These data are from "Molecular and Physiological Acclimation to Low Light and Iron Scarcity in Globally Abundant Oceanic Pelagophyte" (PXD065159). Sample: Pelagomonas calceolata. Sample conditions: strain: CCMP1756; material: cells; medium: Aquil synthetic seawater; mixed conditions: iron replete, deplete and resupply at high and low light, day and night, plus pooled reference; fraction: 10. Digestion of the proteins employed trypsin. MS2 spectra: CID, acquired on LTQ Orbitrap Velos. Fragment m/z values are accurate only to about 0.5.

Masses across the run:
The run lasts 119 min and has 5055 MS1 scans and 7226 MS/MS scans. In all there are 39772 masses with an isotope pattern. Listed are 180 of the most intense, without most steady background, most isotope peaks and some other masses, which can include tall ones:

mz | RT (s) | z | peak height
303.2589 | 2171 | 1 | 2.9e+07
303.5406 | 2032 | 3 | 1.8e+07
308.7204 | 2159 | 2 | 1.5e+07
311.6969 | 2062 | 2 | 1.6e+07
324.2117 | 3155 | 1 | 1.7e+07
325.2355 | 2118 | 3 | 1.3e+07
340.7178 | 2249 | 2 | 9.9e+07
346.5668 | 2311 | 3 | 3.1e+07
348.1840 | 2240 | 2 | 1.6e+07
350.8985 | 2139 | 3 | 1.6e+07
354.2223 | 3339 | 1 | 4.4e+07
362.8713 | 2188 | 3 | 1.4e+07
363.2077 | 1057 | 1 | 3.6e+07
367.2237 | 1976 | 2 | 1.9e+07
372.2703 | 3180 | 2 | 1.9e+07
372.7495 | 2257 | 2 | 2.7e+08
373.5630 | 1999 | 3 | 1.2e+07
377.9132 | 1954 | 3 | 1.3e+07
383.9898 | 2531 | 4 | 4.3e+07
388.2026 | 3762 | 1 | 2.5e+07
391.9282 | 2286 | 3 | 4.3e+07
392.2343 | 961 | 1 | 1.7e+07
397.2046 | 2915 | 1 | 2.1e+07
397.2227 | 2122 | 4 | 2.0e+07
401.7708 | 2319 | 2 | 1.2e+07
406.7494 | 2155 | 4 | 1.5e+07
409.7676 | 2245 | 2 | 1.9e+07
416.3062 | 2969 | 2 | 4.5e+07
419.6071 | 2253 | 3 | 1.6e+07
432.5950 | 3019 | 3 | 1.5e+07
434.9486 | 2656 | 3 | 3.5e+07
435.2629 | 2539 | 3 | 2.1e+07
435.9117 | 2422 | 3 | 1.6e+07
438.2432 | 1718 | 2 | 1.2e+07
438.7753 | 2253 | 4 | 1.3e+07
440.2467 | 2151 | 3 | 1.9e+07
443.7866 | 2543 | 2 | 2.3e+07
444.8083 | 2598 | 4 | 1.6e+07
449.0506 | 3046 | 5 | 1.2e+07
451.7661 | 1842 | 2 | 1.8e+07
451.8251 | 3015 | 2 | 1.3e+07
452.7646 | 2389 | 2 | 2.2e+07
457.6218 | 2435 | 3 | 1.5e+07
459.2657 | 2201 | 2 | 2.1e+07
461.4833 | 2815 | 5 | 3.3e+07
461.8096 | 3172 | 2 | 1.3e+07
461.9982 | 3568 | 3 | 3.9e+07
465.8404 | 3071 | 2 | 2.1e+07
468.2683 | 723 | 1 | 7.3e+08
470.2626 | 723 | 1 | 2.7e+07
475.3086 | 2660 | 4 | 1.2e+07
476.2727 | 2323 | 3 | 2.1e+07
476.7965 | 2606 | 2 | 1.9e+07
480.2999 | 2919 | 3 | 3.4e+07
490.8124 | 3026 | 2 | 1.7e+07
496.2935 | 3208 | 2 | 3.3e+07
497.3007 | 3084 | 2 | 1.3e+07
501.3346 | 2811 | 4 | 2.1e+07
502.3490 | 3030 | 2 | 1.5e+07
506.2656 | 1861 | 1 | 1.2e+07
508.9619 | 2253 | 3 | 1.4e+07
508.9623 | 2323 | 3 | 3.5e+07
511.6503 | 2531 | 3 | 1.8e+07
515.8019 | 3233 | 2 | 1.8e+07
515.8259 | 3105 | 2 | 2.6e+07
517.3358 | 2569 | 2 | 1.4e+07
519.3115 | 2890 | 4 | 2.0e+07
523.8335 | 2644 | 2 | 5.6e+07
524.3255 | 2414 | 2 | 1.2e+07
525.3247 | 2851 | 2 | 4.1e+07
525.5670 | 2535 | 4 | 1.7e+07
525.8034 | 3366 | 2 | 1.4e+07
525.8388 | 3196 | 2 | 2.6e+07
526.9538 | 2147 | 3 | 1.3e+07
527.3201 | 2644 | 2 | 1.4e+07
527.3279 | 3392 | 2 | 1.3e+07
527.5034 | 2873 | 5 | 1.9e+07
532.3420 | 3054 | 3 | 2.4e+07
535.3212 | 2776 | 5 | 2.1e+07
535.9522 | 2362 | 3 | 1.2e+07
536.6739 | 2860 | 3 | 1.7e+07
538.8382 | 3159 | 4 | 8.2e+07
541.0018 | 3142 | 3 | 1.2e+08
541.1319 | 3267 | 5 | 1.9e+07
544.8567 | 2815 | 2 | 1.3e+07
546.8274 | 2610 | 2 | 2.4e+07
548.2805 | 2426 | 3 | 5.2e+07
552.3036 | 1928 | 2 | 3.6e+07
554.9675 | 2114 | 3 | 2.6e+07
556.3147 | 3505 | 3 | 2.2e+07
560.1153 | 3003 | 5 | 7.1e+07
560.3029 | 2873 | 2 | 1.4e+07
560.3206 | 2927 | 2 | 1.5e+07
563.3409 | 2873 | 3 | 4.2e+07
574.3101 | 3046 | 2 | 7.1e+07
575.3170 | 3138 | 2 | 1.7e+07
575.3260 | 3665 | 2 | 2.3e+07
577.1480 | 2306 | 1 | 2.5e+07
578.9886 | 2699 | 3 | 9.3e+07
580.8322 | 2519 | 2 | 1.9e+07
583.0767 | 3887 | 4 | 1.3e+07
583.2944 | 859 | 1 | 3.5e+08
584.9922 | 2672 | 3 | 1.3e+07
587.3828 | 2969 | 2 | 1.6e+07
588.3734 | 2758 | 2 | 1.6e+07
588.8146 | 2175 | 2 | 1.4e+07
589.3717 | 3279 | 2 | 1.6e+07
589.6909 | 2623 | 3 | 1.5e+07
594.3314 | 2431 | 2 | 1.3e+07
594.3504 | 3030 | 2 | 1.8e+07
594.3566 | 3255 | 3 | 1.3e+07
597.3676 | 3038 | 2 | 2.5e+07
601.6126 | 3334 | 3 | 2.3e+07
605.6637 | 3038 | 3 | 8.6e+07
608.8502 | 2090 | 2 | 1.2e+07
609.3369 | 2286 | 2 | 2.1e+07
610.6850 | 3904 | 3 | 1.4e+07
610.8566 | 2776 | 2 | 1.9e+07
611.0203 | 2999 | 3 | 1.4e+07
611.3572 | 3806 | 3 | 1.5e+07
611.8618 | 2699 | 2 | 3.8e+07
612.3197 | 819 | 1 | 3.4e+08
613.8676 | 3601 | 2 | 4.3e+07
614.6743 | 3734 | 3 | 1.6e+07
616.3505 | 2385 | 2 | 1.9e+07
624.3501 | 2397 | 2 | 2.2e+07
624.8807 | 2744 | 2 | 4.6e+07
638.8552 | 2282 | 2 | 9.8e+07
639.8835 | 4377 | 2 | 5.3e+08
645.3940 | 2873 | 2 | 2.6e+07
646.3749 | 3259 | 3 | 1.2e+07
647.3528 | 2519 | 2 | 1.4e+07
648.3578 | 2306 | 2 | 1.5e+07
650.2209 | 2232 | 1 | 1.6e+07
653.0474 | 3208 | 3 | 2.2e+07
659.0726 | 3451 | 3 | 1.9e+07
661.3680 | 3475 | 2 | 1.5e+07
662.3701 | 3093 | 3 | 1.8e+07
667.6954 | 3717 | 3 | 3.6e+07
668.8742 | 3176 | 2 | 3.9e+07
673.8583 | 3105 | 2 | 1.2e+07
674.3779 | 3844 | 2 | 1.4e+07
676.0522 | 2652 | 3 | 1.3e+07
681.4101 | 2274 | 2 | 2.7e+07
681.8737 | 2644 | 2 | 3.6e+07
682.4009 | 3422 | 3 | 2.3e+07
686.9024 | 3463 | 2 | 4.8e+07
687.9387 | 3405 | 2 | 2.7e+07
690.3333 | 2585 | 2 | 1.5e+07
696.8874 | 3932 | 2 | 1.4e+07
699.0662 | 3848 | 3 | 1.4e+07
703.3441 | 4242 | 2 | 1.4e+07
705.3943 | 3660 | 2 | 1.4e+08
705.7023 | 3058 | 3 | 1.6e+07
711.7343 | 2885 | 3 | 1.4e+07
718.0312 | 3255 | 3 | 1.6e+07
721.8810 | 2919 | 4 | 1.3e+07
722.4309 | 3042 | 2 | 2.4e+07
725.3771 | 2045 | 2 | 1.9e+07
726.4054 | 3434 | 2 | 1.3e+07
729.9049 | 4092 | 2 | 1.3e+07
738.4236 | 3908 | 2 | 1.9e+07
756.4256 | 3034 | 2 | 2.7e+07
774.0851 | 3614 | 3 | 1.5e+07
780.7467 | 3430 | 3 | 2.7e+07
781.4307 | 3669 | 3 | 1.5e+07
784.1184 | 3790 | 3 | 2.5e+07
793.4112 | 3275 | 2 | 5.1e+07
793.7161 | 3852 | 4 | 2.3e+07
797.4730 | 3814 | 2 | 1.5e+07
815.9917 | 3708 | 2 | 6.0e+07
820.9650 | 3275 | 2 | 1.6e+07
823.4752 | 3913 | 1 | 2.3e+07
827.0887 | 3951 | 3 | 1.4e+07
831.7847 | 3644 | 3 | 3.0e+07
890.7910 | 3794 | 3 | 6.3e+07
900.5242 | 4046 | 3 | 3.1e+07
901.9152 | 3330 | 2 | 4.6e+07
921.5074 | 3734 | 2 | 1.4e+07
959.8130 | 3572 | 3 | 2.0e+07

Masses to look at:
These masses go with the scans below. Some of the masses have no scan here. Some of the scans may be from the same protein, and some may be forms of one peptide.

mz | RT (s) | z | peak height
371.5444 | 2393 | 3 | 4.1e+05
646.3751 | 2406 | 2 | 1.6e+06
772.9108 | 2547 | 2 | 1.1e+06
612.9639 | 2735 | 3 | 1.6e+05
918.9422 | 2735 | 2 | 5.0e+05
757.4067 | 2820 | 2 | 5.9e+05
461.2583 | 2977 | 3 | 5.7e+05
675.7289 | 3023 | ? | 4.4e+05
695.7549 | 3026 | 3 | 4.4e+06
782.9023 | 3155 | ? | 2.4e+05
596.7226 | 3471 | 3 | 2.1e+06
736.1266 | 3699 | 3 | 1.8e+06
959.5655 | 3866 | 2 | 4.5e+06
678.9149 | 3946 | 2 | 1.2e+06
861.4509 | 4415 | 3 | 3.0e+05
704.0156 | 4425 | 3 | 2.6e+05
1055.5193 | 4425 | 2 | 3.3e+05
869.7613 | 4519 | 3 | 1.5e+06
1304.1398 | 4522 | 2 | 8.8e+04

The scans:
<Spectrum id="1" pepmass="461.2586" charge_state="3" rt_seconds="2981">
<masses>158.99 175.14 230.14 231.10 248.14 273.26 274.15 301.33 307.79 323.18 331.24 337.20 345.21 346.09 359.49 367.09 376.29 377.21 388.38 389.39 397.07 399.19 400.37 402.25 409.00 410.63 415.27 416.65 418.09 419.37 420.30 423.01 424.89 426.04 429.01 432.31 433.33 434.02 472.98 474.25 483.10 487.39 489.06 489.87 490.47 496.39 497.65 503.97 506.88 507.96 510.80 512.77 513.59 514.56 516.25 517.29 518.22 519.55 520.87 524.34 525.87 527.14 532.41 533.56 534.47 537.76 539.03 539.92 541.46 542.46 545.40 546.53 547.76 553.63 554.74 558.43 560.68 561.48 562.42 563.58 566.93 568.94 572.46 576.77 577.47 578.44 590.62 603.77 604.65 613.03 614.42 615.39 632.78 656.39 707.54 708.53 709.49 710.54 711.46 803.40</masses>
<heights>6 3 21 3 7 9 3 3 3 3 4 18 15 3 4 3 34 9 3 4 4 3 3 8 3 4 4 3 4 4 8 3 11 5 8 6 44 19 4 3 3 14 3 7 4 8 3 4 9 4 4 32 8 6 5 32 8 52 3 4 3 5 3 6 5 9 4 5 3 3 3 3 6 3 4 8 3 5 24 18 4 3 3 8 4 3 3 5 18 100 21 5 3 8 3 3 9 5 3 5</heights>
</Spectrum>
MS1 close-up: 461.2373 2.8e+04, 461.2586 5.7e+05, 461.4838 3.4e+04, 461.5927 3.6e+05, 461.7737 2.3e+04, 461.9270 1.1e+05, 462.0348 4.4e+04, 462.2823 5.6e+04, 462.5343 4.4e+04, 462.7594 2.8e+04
Call: [TMT6plex]-DGDRFWK[TMT6plex] (90%)
From: U6 snRNA-associated Sm-like protein LSm4 (LSM4, A0A7S3ZZ73)
Identified fragments: y1 (376.29), y2 (562.42), y3 (709.49), y4 2+ (433.33), y6 2+ (519.55), b1 (345.21), b2 (402.25), b3 (517.29), b4 2+ (337.20), b4-NH3 (656.39), y1 iso1 (377.21), b3 iso1 (518.22), y3 iso1 (710.54)

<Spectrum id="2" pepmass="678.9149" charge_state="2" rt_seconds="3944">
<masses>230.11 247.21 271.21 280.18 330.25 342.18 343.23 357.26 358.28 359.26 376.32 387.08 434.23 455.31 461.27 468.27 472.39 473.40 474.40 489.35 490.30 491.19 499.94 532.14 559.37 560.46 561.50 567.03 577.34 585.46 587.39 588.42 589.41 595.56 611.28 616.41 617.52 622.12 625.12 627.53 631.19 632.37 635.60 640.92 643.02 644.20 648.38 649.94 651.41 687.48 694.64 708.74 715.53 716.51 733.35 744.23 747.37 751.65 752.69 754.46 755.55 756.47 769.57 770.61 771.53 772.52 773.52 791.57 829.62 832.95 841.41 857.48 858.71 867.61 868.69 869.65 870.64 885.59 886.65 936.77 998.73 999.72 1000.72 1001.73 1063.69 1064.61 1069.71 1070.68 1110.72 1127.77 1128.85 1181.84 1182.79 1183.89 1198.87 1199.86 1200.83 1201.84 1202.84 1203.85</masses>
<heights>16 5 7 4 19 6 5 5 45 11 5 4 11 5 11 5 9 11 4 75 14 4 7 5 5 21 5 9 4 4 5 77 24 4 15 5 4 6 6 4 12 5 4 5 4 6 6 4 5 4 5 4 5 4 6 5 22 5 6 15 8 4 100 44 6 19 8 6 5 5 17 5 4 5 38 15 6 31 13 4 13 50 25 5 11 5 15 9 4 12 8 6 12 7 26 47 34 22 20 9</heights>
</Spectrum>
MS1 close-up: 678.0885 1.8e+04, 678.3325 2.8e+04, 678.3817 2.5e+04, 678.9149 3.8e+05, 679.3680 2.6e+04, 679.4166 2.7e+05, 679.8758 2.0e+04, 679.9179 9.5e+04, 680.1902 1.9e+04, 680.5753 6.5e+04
Call: [TMT6plex]-QMVPSILALR (99%)
From: Carbamate kinase (PCAL00307_LOCUS3613, A0A7S4E3Q1)
Identified fragments: y4 (472.39), y5 (585.46), y7 (769.57), y8 (868.69), y9 (999.72), b1 (358.28), b2 (489.35), b3 (588.42), b5 (772.52), b6 (885.59), b7 (998.73), b8 (1069.71), b9 (1182.79), y2-NH3 (271.21), y7-H2O (751.65), b5-H2O (754.46), b6-H2O (867.61), a1 (330.25), a2 (461.27), a3 (560.46), b2 iso1 (490.30), b3 iso1 (589.41), b5-H2O iso1 (755.55), y7 iso1 (770.61), b5 iso1 (773.52), y8 iso1 (869.65), b6 iso1 (886.65), y9 iso1 (1000.72), b8 iso1 (1070.68), b9 iso1 (1183.89)

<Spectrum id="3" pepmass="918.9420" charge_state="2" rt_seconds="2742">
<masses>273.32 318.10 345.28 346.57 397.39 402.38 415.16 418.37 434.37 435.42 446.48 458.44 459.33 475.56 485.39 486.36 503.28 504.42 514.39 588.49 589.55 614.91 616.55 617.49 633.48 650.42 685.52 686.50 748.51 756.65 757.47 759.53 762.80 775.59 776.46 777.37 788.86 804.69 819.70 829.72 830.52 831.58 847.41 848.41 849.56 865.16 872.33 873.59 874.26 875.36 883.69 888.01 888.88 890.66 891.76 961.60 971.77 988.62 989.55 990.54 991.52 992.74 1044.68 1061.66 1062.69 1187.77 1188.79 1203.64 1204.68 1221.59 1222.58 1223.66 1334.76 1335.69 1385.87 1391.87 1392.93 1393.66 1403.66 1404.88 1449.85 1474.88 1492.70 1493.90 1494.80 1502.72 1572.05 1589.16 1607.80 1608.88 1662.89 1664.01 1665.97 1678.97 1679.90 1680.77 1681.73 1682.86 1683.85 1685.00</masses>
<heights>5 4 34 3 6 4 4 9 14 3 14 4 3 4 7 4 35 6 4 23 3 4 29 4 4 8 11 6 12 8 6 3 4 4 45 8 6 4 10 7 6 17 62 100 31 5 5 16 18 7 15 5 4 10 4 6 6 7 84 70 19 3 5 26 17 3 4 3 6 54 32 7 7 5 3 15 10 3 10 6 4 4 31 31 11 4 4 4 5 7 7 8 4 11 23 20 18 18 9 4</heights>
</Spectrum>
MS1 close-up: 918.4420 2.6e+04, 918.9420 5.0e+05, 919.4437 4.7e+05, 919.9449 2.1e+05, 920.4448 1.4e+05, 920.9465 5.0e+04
Call: [TMT6plex]-DTGIC[Carbamidomethyl]AAAPTSEVC[Carbamidomethyl]R (99%)
From: Uncharacterized protein (PCAL00307_LOCUS9050, A0A7S3ZTN0)
Identified fragments: y3 (434.37), y5 (650.42), y7 (848.41), y9 (990.54), y10 (1061.66), y11 (1221.59), y12 (1334.76), y13 (1391.87), y14 (1492.70), b1 (345.28), b2 (446.48), b3 (503.28), b4 (616.55), b5 (776.46), b6 (847.41), b8 (989.55), b10 (1187.77), b12 (1403.66), b13 (1502.72), b14 (1662.89), y2-NH3 (318.10), y11-H2O (1203.64), b3-H2O (485.39), a2 (418.37), a4 (588.49), a5 (748.51), a8 (961.60), y3 iso1 (435.42), b3 iso1 (504.42), b4 iso1 (617.49), b5 iso1 (777.37), y7 iso1 (849.56), y9 iso1 (991.52), y10 iso1 (1062.69), y11 iso1 (1222.58), y12 iso1 (1335.69), y13 iso1 (1392.93), y14 iso1 (1493.90), b14 iso1 (1664.01)

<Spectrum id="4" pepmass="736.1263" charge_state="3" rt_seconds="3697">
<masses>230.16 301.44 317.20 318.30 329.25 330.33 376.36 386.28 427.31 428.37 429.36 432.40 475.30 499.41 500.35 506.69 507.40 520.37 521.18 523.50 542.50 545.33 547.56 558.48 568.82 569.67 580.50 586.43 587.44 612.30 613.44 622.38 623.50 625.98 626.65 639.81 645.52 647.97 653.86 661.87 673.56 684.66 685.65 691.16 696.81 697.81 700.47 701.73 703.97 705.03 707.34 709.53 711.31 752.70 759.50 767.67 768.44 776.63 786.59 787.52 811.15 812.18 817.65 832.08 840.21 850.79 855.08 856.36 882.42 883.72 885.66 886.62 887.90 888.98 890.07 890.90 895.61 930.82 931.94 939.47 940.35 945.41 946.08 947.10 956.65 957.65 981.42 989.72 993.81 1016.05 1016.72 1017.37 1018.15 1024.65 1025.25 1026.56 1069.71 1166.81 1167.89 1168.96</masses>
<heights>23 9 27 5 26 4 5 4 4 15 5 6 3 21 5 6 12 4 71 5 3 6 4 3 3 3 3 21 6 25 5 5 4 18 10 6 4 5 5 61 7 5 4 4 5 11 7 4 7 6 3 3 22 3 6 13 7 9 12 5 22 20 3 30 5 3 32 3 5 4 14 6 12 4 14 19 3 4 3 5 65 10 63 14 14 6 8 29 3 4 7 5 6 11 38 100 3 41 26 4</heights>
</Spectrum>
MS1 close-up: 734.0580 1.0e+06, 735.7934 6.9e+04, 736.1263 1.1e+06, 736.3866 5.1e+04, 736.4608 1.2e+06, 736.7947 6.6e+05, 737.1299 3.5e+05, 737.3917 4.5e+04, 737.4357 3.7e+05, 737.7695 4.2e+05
Call: [TMT6plex]-VVASPK[TMT6plex]PIAVLQLDAAR (99%)
From: Carbamate kinase (PCAL00307_LOCUS3613, A0A7S4E3Q1)
Identified fragments: y3 (317.20), y4 (432.40), y5 (545.33), y6 (673.56), y7 (786.59), y8 (885.66), y9 (956.65), y10 (1069.71), y11 (1166.81), y13 2+ (811.15), y15 2+ (890.07), b1 (329.25), b2 (428.37), b3 (499.41), b4 (586.43), b6 2+ (521.18), b8 2+ (625.98), b9 2+ (661.87), b10 2+ (711.31), b11 2+ (767.67), b14 2+ (946.08), b15 2+ (981.42), b16 2+ (1016.72), b2 iso1 (429.36), b3 iso1 (500.35), b4 iso1 (587.44), y7 iso1 (787.52), y8 iso1 (886.62), y9 iso1 (957.65), y11 iso1 (1167.89)

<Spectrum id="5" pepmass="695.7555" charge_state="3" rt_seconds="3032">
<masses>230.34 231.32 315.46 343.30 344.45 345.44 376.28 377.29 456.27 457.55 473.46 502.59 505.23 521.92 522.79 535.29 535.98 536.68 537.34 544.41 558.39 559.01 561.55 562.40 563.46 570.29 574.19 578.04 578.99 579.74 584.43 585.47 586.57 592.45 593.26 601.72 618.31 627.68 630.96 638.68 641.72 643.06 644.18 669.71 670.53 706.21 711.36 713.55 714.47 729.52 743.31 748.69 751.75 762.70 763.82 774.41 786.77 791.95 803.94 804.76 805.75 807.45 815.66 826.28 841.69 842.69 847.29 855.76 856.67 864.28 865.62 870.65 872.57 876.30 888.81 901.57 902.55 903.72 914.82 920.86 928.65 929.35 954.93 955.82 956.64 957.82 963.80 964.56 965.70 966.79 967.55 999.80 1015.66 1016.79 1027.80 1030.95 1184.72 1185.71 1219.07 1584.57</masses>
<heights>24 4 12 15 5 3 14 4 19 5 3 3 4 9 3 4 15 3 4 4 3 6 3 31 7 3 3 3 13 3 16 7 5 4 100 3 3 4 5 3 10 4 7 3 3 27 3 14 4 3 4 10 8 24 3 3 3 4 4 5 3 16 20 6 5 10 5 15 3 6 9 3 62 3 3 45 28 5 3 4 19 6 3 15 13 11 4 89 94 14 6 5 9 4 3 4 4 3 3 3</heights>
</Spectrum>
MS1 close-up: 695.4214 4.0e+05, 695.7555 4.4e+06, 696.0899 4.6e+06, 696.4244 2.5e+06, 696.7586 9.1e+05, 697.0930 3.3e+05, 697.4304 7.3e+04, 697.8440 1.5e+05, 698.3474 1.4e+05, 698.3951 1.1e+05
Call: [TMT6plex]-IIQEK[TMT6plex]NPELGEK[TMT6plex] (98%)
From: Translation initiation factor IF2/IF5 domain-containing protein (PECAL_2P25100, A0A8J2SK24)
Identified fragments: y1 (376.28), y3 (562.40), y6 (901.57), y7 (1015.66), y10 2+ (815.66), b1 (343.30), b2 (456.27), b3 (584.43), b4 (713.55), b5 2+ (535.98), b6 (1184.72), b6 2+ (593.26), b7 2+ (641.72), b8 2+ (706.21), b9 2+ (762.70), b11 2+ (855.76), y3-H2O (544.41), y1 iso1 (377.29), y3 iso1 (563.46), b3 iso1 (585.47), b4 iso1 (714.47), y6 iso1 (902.55), y7 iso1 (1016.79), b6 iso1 (1185.71)

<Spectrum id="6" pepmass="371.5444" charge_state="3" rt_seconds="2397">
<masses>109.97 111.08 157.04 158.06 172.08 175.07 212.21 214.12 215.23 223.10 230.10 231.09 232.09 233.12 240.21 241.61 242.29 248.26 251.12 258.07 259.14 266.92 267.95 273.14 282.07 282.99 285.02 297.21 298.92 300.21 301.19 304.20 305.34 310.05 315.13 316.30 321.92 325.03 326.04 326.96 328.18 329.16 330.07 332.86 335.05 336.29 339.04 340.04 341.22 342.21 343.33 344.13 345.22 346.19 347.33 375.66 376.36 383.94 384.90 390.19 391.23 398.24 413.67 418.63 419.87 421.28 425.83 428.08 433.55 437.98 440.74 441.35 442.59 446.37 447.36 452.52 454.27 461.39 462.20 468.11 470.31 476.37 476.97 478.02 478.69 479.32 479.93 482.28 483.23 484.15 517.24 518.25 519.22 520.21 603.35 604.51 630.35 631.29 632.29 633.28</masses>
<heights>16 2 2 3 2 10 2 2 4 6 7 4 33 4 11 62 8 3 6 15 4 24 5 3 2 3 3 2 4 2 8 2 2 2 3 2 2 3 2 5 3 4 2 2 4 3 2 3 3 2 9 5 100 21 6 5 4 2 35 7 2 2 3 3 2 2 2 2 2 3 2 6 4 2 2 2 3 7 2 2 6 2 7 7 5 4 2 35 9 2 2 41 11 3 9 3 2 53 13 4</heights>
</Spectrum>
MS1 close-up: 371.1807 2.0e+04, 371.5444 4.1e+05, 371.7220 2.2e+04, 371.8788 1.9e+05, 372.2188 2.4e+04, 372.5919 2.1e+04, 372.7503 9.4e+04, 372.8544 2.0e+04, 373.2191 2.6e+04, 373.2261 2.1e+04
Call: [TMT6plex]-C[Carbamidomethyl]AGLHIGR (99%)
From: Plastid division protein FtsZ (PECAL_2P19670, A0A8J2SE99)
Identified fragments: y1 (175.07), y2 (232.09), y3 (345.22), y4 (482.28), y4 2+ (241.61), b1 (390.19), b3 (518.25), b4 (631.29), b5 2+ (384.90), a4 (603.35), immonium H (109.97), b1 iso1 (391.23), y4 iso1 (483.23), b3 iso1 (519.22), b4 iso1 (632.29)

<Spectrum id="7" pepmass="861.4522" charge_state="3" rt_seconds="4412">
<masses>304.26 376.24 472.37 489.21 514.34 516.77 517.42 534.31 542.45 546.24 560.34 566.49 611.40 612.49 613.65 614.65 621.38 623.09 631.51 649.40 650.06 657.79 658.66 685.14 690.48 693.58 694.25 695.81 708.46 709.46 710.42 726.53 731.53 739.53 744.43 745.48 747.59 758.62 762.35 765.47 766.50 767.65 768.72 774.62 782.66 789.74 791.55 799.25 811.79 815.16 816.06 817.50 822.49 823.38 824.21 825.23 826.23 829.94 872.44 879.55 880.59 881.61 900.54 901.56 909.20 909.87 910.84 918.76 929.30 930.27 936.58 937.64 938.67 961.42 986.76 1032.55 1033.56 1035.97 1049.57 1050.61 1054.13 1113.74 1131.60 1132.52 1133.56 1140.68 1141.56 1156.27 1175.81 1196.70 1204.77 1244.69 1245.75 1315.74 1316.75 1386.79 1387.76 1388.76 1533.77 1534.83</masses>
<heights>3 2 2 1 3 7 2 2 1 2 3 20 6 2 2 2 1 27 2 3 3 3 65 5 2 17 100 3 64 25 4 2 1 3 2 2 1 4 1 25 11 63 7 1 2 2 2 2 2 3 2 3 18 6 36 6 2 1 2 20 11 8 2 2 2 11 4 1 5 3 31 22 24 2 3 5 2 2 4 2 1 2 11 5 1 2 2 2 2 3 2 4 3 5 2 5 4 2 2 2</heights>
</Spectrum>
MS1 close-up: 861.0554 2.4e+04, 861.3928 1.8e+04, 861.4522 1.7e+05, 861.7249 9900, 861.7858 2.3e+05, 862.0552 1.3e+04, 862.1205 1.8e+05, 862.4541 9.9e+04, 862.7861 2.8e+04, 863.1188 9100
Call: [TMT6plex]-GSSVNDGDAVLAAFLGGGGPPPLER (99%)
From: Ubiquitin-like domain-containing protein (PECAL_5P24660, A0A8J2SXF5)
Identified fragments: y2 (304.26), y4 (514.34), y5 (611.40), y6 (708.46), y7 (765.47), y8 (822.49), y9 (879.55), y10 (936.58), y11 (1049.57), y12 (1196.70), b4 (560.34), b8 (961.42), b10 (1131.60), b10 2+ (566.49), b11 (1244.69), b11 2+ (623.09), b12 (1315.74), b12 2+ (658.66), b13 (1386.79), b13 2+ (694.25), b14 (1533.77), b14 2+ (767.65), b15 2+ (824.21), b18 2+ (909.87), y6-H2O (690.48), b12-H2O 2+ (649.40), y5 iso1 (612.49), y6 iso1 (709.46), y7 iso1 (766.50), y8 iso1 (823.38), y9 iso1 (880.59), y10 iso1 (937.64), y11 iso1 (1050.61), b10 iso1 (1132.52), b11 iso1 (1245.75), b12 iso1 (1316.75), b13 iso1 (1387.76), b14 iso1 (1534.83)

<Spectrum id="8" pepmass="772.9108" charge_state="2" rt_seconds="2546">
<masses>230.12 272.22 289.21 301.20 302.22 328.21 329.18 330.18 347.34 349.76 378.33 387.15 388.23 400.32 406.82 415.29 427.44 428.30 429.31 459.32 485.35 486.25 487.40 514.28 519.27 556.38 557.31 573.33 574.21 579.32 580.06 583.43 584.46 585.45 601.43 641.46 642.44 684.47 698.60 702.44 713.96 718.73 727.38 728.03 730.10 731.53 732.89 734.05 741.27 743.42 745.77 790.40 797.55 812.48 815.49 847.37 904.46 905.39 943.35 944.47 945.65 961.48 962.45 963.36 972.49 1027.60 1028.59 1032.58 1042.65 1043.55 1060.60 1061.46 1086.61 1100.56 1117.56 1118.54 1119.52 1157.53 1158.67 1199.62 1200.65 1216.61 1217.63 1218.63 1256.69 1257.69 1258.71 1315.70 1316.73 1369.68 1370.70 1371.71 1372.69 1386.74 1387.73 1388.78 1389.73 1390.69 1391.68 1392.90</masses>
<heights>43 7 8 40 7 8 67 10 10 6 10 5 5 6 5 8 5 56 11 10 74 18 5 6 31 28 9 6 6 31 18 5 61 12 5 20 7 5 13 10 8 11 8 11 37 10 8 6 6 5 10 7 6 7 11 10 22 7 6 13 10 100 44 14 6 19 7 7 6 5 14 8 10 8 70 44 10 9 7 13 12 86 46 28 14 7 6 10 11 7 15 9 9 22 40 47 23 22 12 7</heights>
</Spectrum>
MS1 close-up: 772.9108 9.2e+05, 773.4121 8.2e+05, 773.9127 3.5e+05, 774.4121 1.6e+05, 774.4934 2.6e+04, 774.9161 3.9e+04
Call: [TMT6plex]-VVGVGGGGC[Carbamidomethyl]NAVNR (99%)
From: Plastid division protein FtsZ (PECAL_2P19670, A0A8J2SE99)
Identified fragments: y2 (289.21), y3 (388.23), y4 (459.32), y5 (573.33), y7 (790.40), y8 (847.37), y9 (904.46), y10 (961.48), y11 (1060.60), y12 (1117.56), y13 (1216.61), b1 (329.18), b2 (428.30), b3 (485.35), b4 (584.46), b5 (641.46), b6 (698.60), b8 (812.48), b9 (972.49), b10 (1086.61), b11 (1157.53), b12 (1256.69), b13 (1370.70), y2-NH3 (272.22), y10-NH3 (944.47), y12-NH3 (1100.56), y13-NH3 (1199.62), a1 (301.20), a2 (400.32), a4 or y5-NH3 (556.38), b2 iso1 (429.31), b3 iso1 (486.25), b4 iso1 (585.45), b5 iso1 (642.44), y9 iso1 (905.39), y10-NH3 iso1 (945.65), y10 iso1 (962.45), y11 iso1 (1061.46), y12 iso1 (1118.54), b11 iso1 (1158.67), y13-NH3 iso1 (1200.65), y13 iso1 (1217.63), b12 iso1 (1257.69), b13 iso1 (1371.71)

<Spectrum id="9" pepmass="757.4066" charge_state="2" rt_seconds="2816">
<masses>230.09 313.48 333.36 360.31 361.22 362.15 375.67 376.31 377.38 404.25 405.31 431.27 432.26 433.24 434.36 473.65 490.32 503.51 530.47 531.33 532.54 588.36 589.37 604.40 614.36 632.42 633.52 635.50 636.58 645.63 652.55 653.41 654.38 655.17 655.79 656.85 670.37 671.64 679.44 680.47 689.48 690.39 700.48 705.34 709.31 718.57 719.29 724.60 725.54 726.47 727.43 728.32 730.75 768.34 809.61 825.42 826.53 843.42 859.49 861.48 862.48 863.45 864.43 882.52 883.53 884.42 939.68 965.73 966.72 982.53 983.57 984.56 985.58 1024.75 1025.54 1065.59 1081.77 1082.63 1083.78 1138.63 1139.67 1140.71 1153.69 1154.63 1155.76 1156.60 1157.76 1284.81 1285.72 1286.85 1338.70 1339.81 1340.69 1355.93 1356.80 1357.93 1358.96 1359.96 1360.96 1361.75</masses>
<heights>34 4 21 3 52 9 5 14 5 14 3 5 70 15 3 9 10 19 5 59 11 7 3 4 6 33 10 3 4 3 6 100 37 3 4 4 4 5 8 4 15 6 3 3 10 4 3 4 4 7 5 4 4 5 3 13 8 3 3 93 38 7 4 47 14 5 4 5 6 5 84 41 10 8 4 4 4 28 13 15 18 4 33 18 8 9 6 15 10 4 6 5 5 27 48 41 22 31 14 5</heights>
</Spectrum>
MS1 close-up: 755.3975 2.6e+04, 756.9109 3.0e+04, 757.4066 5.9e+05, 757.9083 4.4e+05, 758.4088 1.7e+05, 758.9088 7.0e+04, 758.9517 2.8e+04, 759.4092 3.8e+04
Call: [TMT6plex]-MAVTGGDYNK[TMT6plex] (99%)
From: Uncharacterized protein (PECAL_1P16420, A0A8J2WXA1)
Identified fragments: y1 (376.31), y2 (490.32), y3 (653.41), y4 (768.34), y5 (825.42), y6 (882.52), y7 (983.57), y8 (1082.63), y9 (1153.69), b1 (361.22), b2 (432.26), b3 (531.33), b4 (632.42), b5 (689.48), b7 (861.48), b9 (1138.63), y3-H2O (635.50), y8-NH3 (1065.59), b4-H2O (614.36), b7-H2O (843.42), a1 (333.36), a3 (503.51), a4 (604.40), a2 or y5-H2O 2+ (404.25), b1 iso1 (362.15), y1 iso1 (377.38), b2 iso1 (433.24), b4 iso1 (633.52), y3 iso1 (654.38), b5 iso1 (690.39), y5 iso1 (826.53), b7 iso1 (862.48), y6 iso1 (883.53), y7 iso1 (984.56), y8 iso1 (1083.78), y9 iso1 (1154.63)

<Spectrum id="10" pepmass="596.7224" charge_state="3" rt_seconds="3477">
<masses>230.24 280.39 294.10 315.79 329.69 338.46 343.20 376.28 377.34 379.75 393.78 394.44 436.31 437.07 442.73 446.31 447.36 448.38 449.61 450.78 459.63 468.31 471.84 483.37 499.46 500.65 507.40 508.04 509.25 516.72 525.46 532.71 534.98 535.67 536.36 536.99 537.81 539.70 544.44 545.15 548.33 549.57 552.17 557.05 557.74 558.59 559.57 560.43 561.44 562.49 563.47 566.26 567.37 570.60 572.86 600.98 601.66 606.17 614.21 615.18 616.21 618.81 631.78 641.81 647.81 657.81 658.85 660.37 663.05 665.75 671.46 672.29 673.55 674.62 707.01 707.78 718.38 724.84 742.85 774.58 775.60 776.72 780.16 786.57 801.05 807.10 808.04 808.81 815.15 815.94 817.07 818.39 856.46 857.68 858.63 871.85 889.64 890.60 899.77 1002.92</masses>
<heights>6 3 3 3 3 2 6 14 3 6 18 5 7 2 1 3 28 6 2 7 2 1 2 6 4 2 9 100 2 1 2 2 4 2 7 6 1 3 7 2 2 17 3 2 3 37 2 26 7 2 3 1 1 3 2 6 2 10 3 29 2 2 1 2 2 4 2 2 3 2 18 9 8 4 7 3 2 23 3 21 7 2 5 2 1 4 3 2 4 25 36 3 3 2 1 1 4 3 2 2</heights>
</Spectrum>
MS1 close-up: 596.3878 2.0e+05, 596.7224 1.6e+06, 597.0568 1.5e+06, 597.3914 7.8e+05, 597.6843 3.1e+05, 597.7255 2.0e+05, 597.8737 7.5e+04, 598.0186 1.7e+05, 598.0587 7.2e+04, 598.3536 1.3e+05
Call: [TMT6plex]-K[TMT6plex]AQLDTLLAK[TMT6plex] (99%)
From: Uncharacterized protein (PECAL_1P16420, A0A8J2WXA1)
Identified fragments: y1 (376.28), y2 (447.36), y3 (560.43), y4 (673.55), y5 (774.58), y6 (889.64), b3 (786.57), b3 2+ (393.78), b5 2+ (508.04), b6 2+ (558.59), b7 2+ (615.18), b8 2+ (671.46), b9 2+ (707.01), b6-H2O 2+ (549.57), b7-H2O 2+ (606.17), y1 iso1 (377.34), y2 iso1 (448.38), y3 iso1 (561.44), y4 iso1 (674.62), y5 iso1 (775.60)

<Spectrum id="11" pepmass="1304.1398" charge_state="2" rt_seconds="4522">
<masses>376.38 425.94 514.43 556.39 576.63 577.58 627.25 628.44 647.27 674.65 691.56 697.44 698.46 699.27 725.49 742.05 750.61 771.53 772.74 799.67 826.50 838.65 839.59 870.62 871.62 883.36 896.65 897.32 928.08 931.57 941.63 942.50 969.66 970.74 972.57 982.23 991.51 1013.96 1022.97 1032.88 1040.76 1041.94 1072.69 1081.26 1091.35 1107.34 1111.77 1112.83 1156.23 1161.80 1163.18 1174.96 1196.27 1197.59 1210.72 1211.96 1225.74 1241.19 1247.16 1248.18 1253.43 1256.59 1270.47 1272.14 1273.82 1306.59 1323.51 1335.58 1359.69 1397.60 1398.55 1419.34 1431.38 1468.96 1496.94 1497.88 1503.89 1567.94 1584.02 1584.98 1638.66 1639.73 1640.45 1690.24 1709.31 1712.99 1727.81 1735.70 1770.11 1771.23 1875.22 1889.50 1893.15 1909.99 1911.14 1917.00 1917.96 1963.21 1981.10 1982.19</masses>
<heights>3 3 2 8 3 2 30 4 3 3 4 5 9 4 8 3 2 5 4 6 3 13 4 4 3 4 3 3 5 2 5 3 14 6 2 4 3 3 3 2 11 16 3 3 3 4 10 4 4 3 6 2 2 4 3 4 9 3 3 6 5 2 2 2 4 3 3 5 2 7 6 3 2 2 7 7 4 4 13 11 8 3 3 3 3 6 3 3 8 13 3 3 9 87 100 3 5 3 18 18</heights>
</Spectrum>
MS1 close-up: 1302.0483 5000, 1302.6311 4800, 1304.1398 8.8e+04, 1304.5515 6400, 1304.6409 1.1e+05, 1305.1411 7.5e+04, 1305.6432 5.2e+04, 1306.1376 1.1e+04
Call: [Acetyl]-AALEEAAPTQDEEVAAMFDLSK[TMT6plex] (99%)
From: Translation initiation factor IF2/IF5 domain-containing protein (PECAL_2P25100, A0A8J2SK24)
Identified fragments: y1 (376.38), y3 (576.63), y4 (691.56), y5 (838.65), y6 (969.66), y7 (1040.76), y8 (1111.77), y9 (1210.72), y11 (1468.96), y12 (1584.02), y15 (1909.99), y16 (1981.10), b5 (556.39), b6 (627.25), b7 (698.46), b9 (896.65), b13 (1397.60), b14 (1496.94), b15 (1567.94), b17 (1770.11), b18 (1917.00), y15-NH3 (1893.15), y16-H2O (1963.21), b6 iso1 (628.44), b7 iso1 (699.27), y5 iso1 (839.59), y6 iso1 (970.74), y8 iso1 (1112.83), b13 iso1 (1398.55), b14 iso1 (1497.88), y12 iso1 (1584.98), y15 iso1 (1911.14), y16 iso1 (1982.19)

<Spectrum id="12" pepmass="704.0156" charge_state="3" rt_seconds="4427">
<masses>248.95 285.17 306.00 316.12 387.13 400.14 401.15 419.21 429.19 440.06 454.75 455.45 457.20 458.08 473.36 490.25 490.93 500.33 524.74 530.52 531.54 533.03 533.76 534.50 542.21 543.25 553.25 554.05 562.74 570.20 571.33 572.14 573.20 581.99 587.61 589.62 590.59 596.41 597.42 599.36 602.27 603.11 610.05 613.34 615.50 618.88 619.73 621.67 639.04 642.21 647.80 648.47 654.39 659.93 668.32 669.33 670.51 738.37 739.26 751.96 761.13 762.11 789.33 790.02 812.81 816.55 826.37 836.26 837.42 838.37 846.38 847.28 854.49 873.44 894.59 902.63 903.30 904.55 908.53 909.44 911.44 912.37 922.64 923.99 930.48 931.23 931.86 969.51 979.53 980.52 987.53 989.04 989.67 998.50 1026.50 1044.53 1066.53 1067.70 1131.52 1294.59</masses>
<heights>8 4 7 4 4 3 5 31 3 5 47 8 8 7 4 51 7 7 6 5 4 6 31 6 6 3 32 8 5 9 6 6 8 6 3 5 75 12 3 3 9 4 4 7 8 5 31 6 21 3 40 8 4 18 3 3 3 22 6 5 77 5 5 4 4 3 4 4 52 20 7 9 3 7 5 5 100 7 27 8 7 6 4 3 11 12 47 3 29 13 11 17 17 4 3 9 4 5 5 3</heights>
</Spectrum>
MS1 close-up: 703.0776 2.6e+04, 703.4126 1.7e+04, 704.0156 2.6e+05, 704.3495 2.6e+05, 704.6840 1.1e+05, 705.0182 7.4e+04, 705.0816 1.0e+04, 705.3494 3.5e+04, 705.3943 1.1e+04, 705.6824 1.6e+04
Call: [TMT6plex]-MYDVVAASGGGGILGNLGDD (99%)
From: Uncharacterized protein (PECAL_1P16420, A0A8J2WXA1)
Identified fragments: y2 (248.95), y4 (419.21), y8 (816.55), y9 (873.44), y10 (930.48), y11 (987.53), y12 (1044.53), y13 (1131.52), b4 (738.37), b5 (837.42), b6 (908.53), b6 2+ (454.75), b7 (979.53), b7 2+ (490.25), b8 (1066.53), b8 2+ (533.76), b10 2+ (590.59), b11 2+ (619.73), b12 (1294.59), b12 2+ (647.80), b14 2+ (761.13), b17 2+ (903.30), b18 2+ (931.86), b19 2+ (989.04), y4-H2O (401.15), y6-NH3 (573.20), b12-H2O 2+ (639.04), b4 iso1 (739.26), b5 iso1 (838.37), b6 iso1 (909.44), b7 iso1 (980.52)

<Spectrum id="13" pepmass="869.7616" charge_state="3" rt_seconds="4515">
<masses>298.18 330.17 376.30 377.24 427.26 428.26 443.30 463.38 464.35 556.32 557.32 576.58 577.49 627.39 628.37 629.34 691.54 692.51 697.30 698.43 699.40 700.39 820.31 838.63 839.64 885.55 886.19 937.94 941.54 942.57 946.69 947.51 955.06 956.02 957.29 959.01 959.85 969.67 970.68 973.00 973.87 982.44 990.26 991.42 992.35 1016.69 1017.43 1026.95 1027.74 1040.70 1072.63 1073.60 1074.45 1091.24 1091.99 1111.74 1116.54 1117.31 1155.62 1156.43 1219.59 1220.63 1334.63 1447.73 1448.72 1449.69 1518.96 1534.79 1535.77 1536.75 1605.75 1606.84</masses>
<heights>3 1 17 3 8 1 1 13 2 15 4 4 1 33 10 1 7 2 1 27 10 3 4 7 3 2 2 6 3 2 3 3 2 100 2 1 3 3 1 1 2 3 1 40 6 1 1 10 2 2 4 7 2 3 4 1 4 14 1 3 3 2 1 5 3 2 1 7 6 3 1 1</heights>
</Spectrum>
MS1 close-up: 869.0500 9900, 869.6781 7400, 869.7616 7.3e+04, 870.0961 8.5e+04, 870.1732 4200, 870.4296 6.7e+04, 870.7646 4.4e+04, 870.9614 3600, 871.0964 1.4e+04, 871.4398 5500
Same neutral mass as scan 11, in a different charge state and at about the same time. Recurring here: that scan's b5, b6, b7, y1, y3, y4, y5 and y6.
Call: [Acetyl]-AALEEAAPTQDEEVAAMFDLSK[TMT6plex] (99%)
From: Translation initiation factor IF2/IF5 domain-containing protein (PECAL_2P25100, A0A8J2SK24)
Identified fragments: y1 (376.30), y2 (463.38), y3 (576.58), y4 (691.54), y5 (838.63), y6 (969.67), y16 2+ (991.42), y17 2+ (1026.95), y18 2+ (1091.24), b3 (298.18), b4 (427.26), b5 (556.32), b6 (627.39), b7 (698.43), b21 2+ (1116.54), y15-H2O 2+ (946.69), y1 iso1 (377.24), b4 iso1 (428.26), y2 iso1 (464.35), b5 iso1 (557.32), y3 iso1 (577.49), b6 iso1 (628.37), y4 iso1 (692.51), y5 iso1 (839.64), y6 iso1 (970.68)

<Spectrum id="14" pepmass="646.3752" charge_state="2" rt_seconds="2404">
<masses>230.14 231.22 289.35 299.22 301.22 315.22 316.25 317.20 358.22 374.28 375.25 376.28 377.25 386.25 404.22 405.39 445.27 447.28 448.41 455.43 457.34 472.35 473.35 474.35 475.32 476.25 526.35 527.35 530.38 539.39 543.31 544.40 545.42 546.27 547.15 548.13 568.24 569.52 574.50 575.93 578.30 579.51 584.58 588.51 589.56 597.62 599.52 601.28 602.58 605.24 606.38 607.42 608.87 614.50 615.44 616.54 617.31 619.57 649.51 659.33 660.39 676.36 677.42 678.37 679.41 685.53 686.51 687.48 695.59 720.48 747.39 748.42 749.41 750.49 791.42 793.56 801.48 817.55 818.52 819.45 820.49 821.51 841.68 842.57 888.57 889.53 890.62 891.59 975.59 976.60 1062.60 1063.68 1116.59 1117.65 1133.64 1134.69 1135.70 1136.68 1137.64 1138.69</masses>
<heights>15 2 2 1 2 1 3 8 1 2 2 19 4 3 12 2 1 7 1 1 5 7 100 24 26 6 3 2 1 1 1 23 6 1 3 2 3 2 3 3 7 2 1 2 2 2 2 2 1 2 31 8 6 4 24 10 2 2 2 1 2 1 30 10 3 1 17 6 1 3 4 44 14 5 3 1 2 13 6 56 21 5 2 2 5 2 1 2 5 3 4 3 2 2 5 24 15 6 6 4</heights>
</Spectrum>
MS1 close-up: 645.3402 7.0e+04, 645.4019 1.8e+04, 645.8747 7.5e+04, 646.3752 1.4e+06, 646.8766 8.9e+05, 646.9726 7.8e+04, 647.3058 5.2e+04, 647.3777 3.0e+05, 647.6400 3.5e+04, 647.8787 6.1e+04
Call: [TMT6plex]-SSAMAAAPK[TMT6plex] (99%)
From: Uncharacterized protein (PCAL00307_LOCUS9050, A0A7S3ZTN0)
Identified fragments: y2 (473.35), y3 (544.40), y4 (615.44), y5 (686.51), y6 (817.55), y7 (888.57), y8 (975.59), b1 (317.20), b2 (404.22), b3 (475.32), b4 (606.38), b5 (677.42), b6 (748.42), b7 (819.45), y3-H2O (526.35), b2-H2O (386.25), b3-H2O (457.34), a3 (447.28), a4 (578.30), a7 (791.42), y1 or a2 (376.28), b2 iso1 (405.39), y2 iso1 (474.35), b3 iso1 (476.25), y3 iso1 (545.42), b4 iso1 (607.42), y4 iso1 (616.54), b5 iso1 (678.37), y5 iso1 (687.48), b6 iso1 (749.41), y6 iso1 (818.52), b7 iso1 (820.49), y7 iso1 (889.53), y8 iso1 (976.60)

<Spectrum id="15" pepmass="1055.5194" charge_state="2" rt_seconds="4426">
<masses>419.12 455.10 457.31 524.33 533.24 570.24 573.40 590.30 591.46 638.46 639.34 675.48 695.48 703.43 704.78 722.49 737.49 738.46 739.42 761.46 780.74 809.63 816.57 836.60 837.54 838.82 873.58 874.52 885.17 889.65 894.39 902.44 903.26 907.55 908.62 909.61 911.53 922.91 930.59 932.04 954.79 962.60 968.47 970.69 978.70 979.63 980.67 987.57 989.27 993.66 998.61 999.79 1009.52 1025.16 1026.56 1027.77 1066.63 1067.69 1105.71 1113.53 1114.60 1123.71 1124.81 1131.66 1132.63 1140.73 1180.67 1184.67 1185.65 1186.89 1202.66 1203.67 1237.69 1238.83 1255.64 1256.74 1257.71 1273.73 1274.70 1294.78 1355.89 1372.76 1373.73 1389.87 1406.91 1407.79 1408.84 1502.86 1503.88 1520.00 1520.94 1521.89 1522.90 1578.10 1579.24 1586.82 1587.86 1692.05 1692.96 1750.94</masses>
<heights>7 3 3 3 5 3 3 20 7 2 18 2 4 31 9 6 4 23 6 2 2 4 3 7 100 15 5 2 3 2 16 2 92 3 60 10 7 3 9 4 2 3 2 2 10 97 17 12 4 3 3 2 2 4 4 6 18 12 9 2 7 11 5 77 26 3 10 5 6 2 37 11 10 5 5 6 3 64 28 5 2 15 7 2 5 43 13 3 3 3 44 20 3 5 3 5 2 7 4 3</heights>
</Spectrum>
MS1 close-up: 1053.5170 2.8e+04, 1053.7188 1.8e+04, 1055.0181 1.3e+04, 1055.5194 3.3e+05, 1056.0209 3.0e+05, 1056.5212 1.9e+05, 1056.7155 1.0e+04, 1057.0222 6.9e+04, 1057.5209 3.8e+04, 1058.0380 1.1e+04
The same neutral mass as scan 12, at another charge and at about the same time. Recurring here: that scan's b8, b12, y4, y8, y9, y10, y11 and y13.
Call: [TMT6plex]-MYDVVAASGGGGILGNLGDD (99%)
From: Uncharacterized protein (PECAL_1P16420, A0A8J2WXA1)
Identified fragments: y4 (419.12), y5 (533.24), y6 (590.30), y7 (703.43), y8 (816.57), y9 (873.58), y10 (930.59), y11 (987.57), y13 (1131.66), y14 (1202.66), y15 (1273.73), y16 (1372.76), y18 (1586.82), b2 (524.33), b3 (639.34), b4 (738.46), b5 (837.54), b6 (908.62), b7 (979.63), b8 (1066.63), b9 (1123.71), b10 (1180.67), b11 (1237.69), b12 (1294.78), b13 (1407.79), b14 (1520.94), b16 (1692.05), y6-NH3 (573.40), y12-H2O (1026.56), y13-H2O (1113.53), y13-NH3 (1114.60), y14-H2O (1184.67), y14-NH3 (1185.65), y15-H2O (1255.64), y15-NH3 (1256.74), b9-H2O (1105.71), b13-H2O (1389.87), b14-H2O (1502.86), a5 (809.63), y6 iso1 (591.46), b4 iso1 (739.42), y9 iso1 (874.52), b6 iso1 (909.61), b7 iso1 (980.67), b8 iso1 (1067.69), b9 iso1 (1124.81), y13 iso1 (1132.63), y14 iso1 (1203.67), b11 iso1 (1238.83), y15-NH3 iso1 (1257.71), y15 iso1 (1274.70), y16 iso1 (1373.73), b13 iso1 (1408.84), b14-H2O iso1 (1503.88), b14 iso1 (1521.89), y18 iso1 (1587.86), b16 iso1 (1692.96)

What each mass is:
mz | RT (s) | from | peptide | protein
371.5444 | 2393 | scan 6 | [TMT6plex]-C[Carbamidomethyl]AGLHIGR | Plastid division protein FtsZ (A0A8J2SE99)
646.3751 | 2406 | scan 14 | [TMT6plex]-SSAMAAAPK[TMT6plex] | Uncharacterized protein (A0A7S3ZTN0)
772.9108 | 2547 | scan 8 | [TMT6plex]-VVGVGGGGC[Carbamidomethyl]NAVNR | Plastid division protein FtsZ (A0A8J2SE99)
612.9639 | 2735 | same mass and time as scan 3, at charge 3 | [TMT6plex]-DTGIC[Carbamidomethyl]AAAPTSEVC[Carbamidomethyl]R | Uncharacterized protein (A0A7S3ZTN0)
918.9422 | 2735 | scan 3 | [TMT6plex]-DTGIC[Carbamidomethyl]AAAPTSEVC[Carbamidomethyl]R | Uncharacterized protein (A0A7S3ZTN0)
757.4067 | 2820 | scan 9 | [TMT6plex]-MAVTGGDYNK[TMT6plex] | Uncharacterized protein (A0A8J2WXA1)
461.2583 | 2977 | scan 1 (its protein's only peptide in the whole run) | [TMT6plex]-DGDRFWK[TMT6plex] | LSM4 (rests on one peptide)
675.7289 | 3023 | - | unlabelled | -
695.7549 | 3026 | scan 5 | [TMT6plex]-IIQEK[TMT6plex]NPELGEK[TMT6plex] | Translation initiation factor IF2/IF5 domain-containing protein (A0A8J2SK24)
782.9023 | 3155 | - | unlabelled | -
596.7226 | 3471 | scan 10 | [TMT6plex]-K[TMT6plex]AQLDTLLAK[TMT6plex] | Uncharacterized protein (A0A8J2WXA1)
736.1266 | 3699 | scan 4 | [TMT6plex]-VVASPK[TMT6plex]PIAVLQLDAAR | Carbamate kinase (A0A7S4E3Q1)
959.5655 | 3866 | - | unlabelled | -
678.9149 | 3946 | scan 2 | [TMT6plex]-QMVPSILALR | Carbamate kinase (A0A7S4E3Q1)
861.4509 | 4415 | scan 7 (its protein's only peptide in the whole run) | [TMT6plex]-GSSVNDGDAVLAAFLGGGGPPPLER | Ubiquitin-like domain-containing protein (A0A8J2SXF5) (rests on one peptide)
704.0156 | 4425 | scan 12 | [TMT6plex]-MYDVVAASGGGGILGNLGDD | Uncharacterized protein (A0A8J2WXA1)
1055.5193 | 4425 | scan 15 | [TMT6plex]-MYDVVAASGGGGILGNLGDD | Uncharacterized protein (A0A8J2WXA1)
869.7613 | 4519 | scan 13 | [Acetyl]-AALEEAAPTQDEEVAAMFDLSK[TMT6plex] | Translation initiation factor IF2/IF5 domain-containing protein (A0A8J2SK24)
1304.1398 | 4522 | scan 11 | [Acetyl]-AALEEAAPTQDEEVAAMFDLSK[TMT6plex] | Translation initiation factor IF2/IF5 domain-containing protein (A0A8J2SK24)

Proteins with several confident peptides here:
- Scans 2 and 4: 2 peptides of Carbamate kinase (PCAL00307_LOCUS3613, A0A7S4E3Q1). These scans cover residues 56-65 and 172-188 of its 345 residues.
- Scans 3 and 14: 2 peptides of Uncharacterized protein (PCAL00307_LOCUS9050, A0A7S3ZTN0). These scans cover residues 102-116 and 214-222 of its 386 residues.
- Scans 5, 11 and 13: 2 peptides of Translation initiation factor IF2/IF5 domain-containing protein (PECAL_2P25100, A0A8J2SK24). These scans cover residues 2-23 and 60-71 of its 205 residues.
- Scans 6 and 8: 2 peptides of Plastid division protein FtsZ (PECAL_2P19670, A0A8J2SE99). These scans cover residues 98-111 and 121-128 of its 489 residues.
- Scans 9, 10, 12 and 15: 3 peptides of Uncharacterized protein (PECAL_1P16420, A0A8J2WXA1). These scans cover residues 102-111, 641-650 and 715-734 of its 734 residues.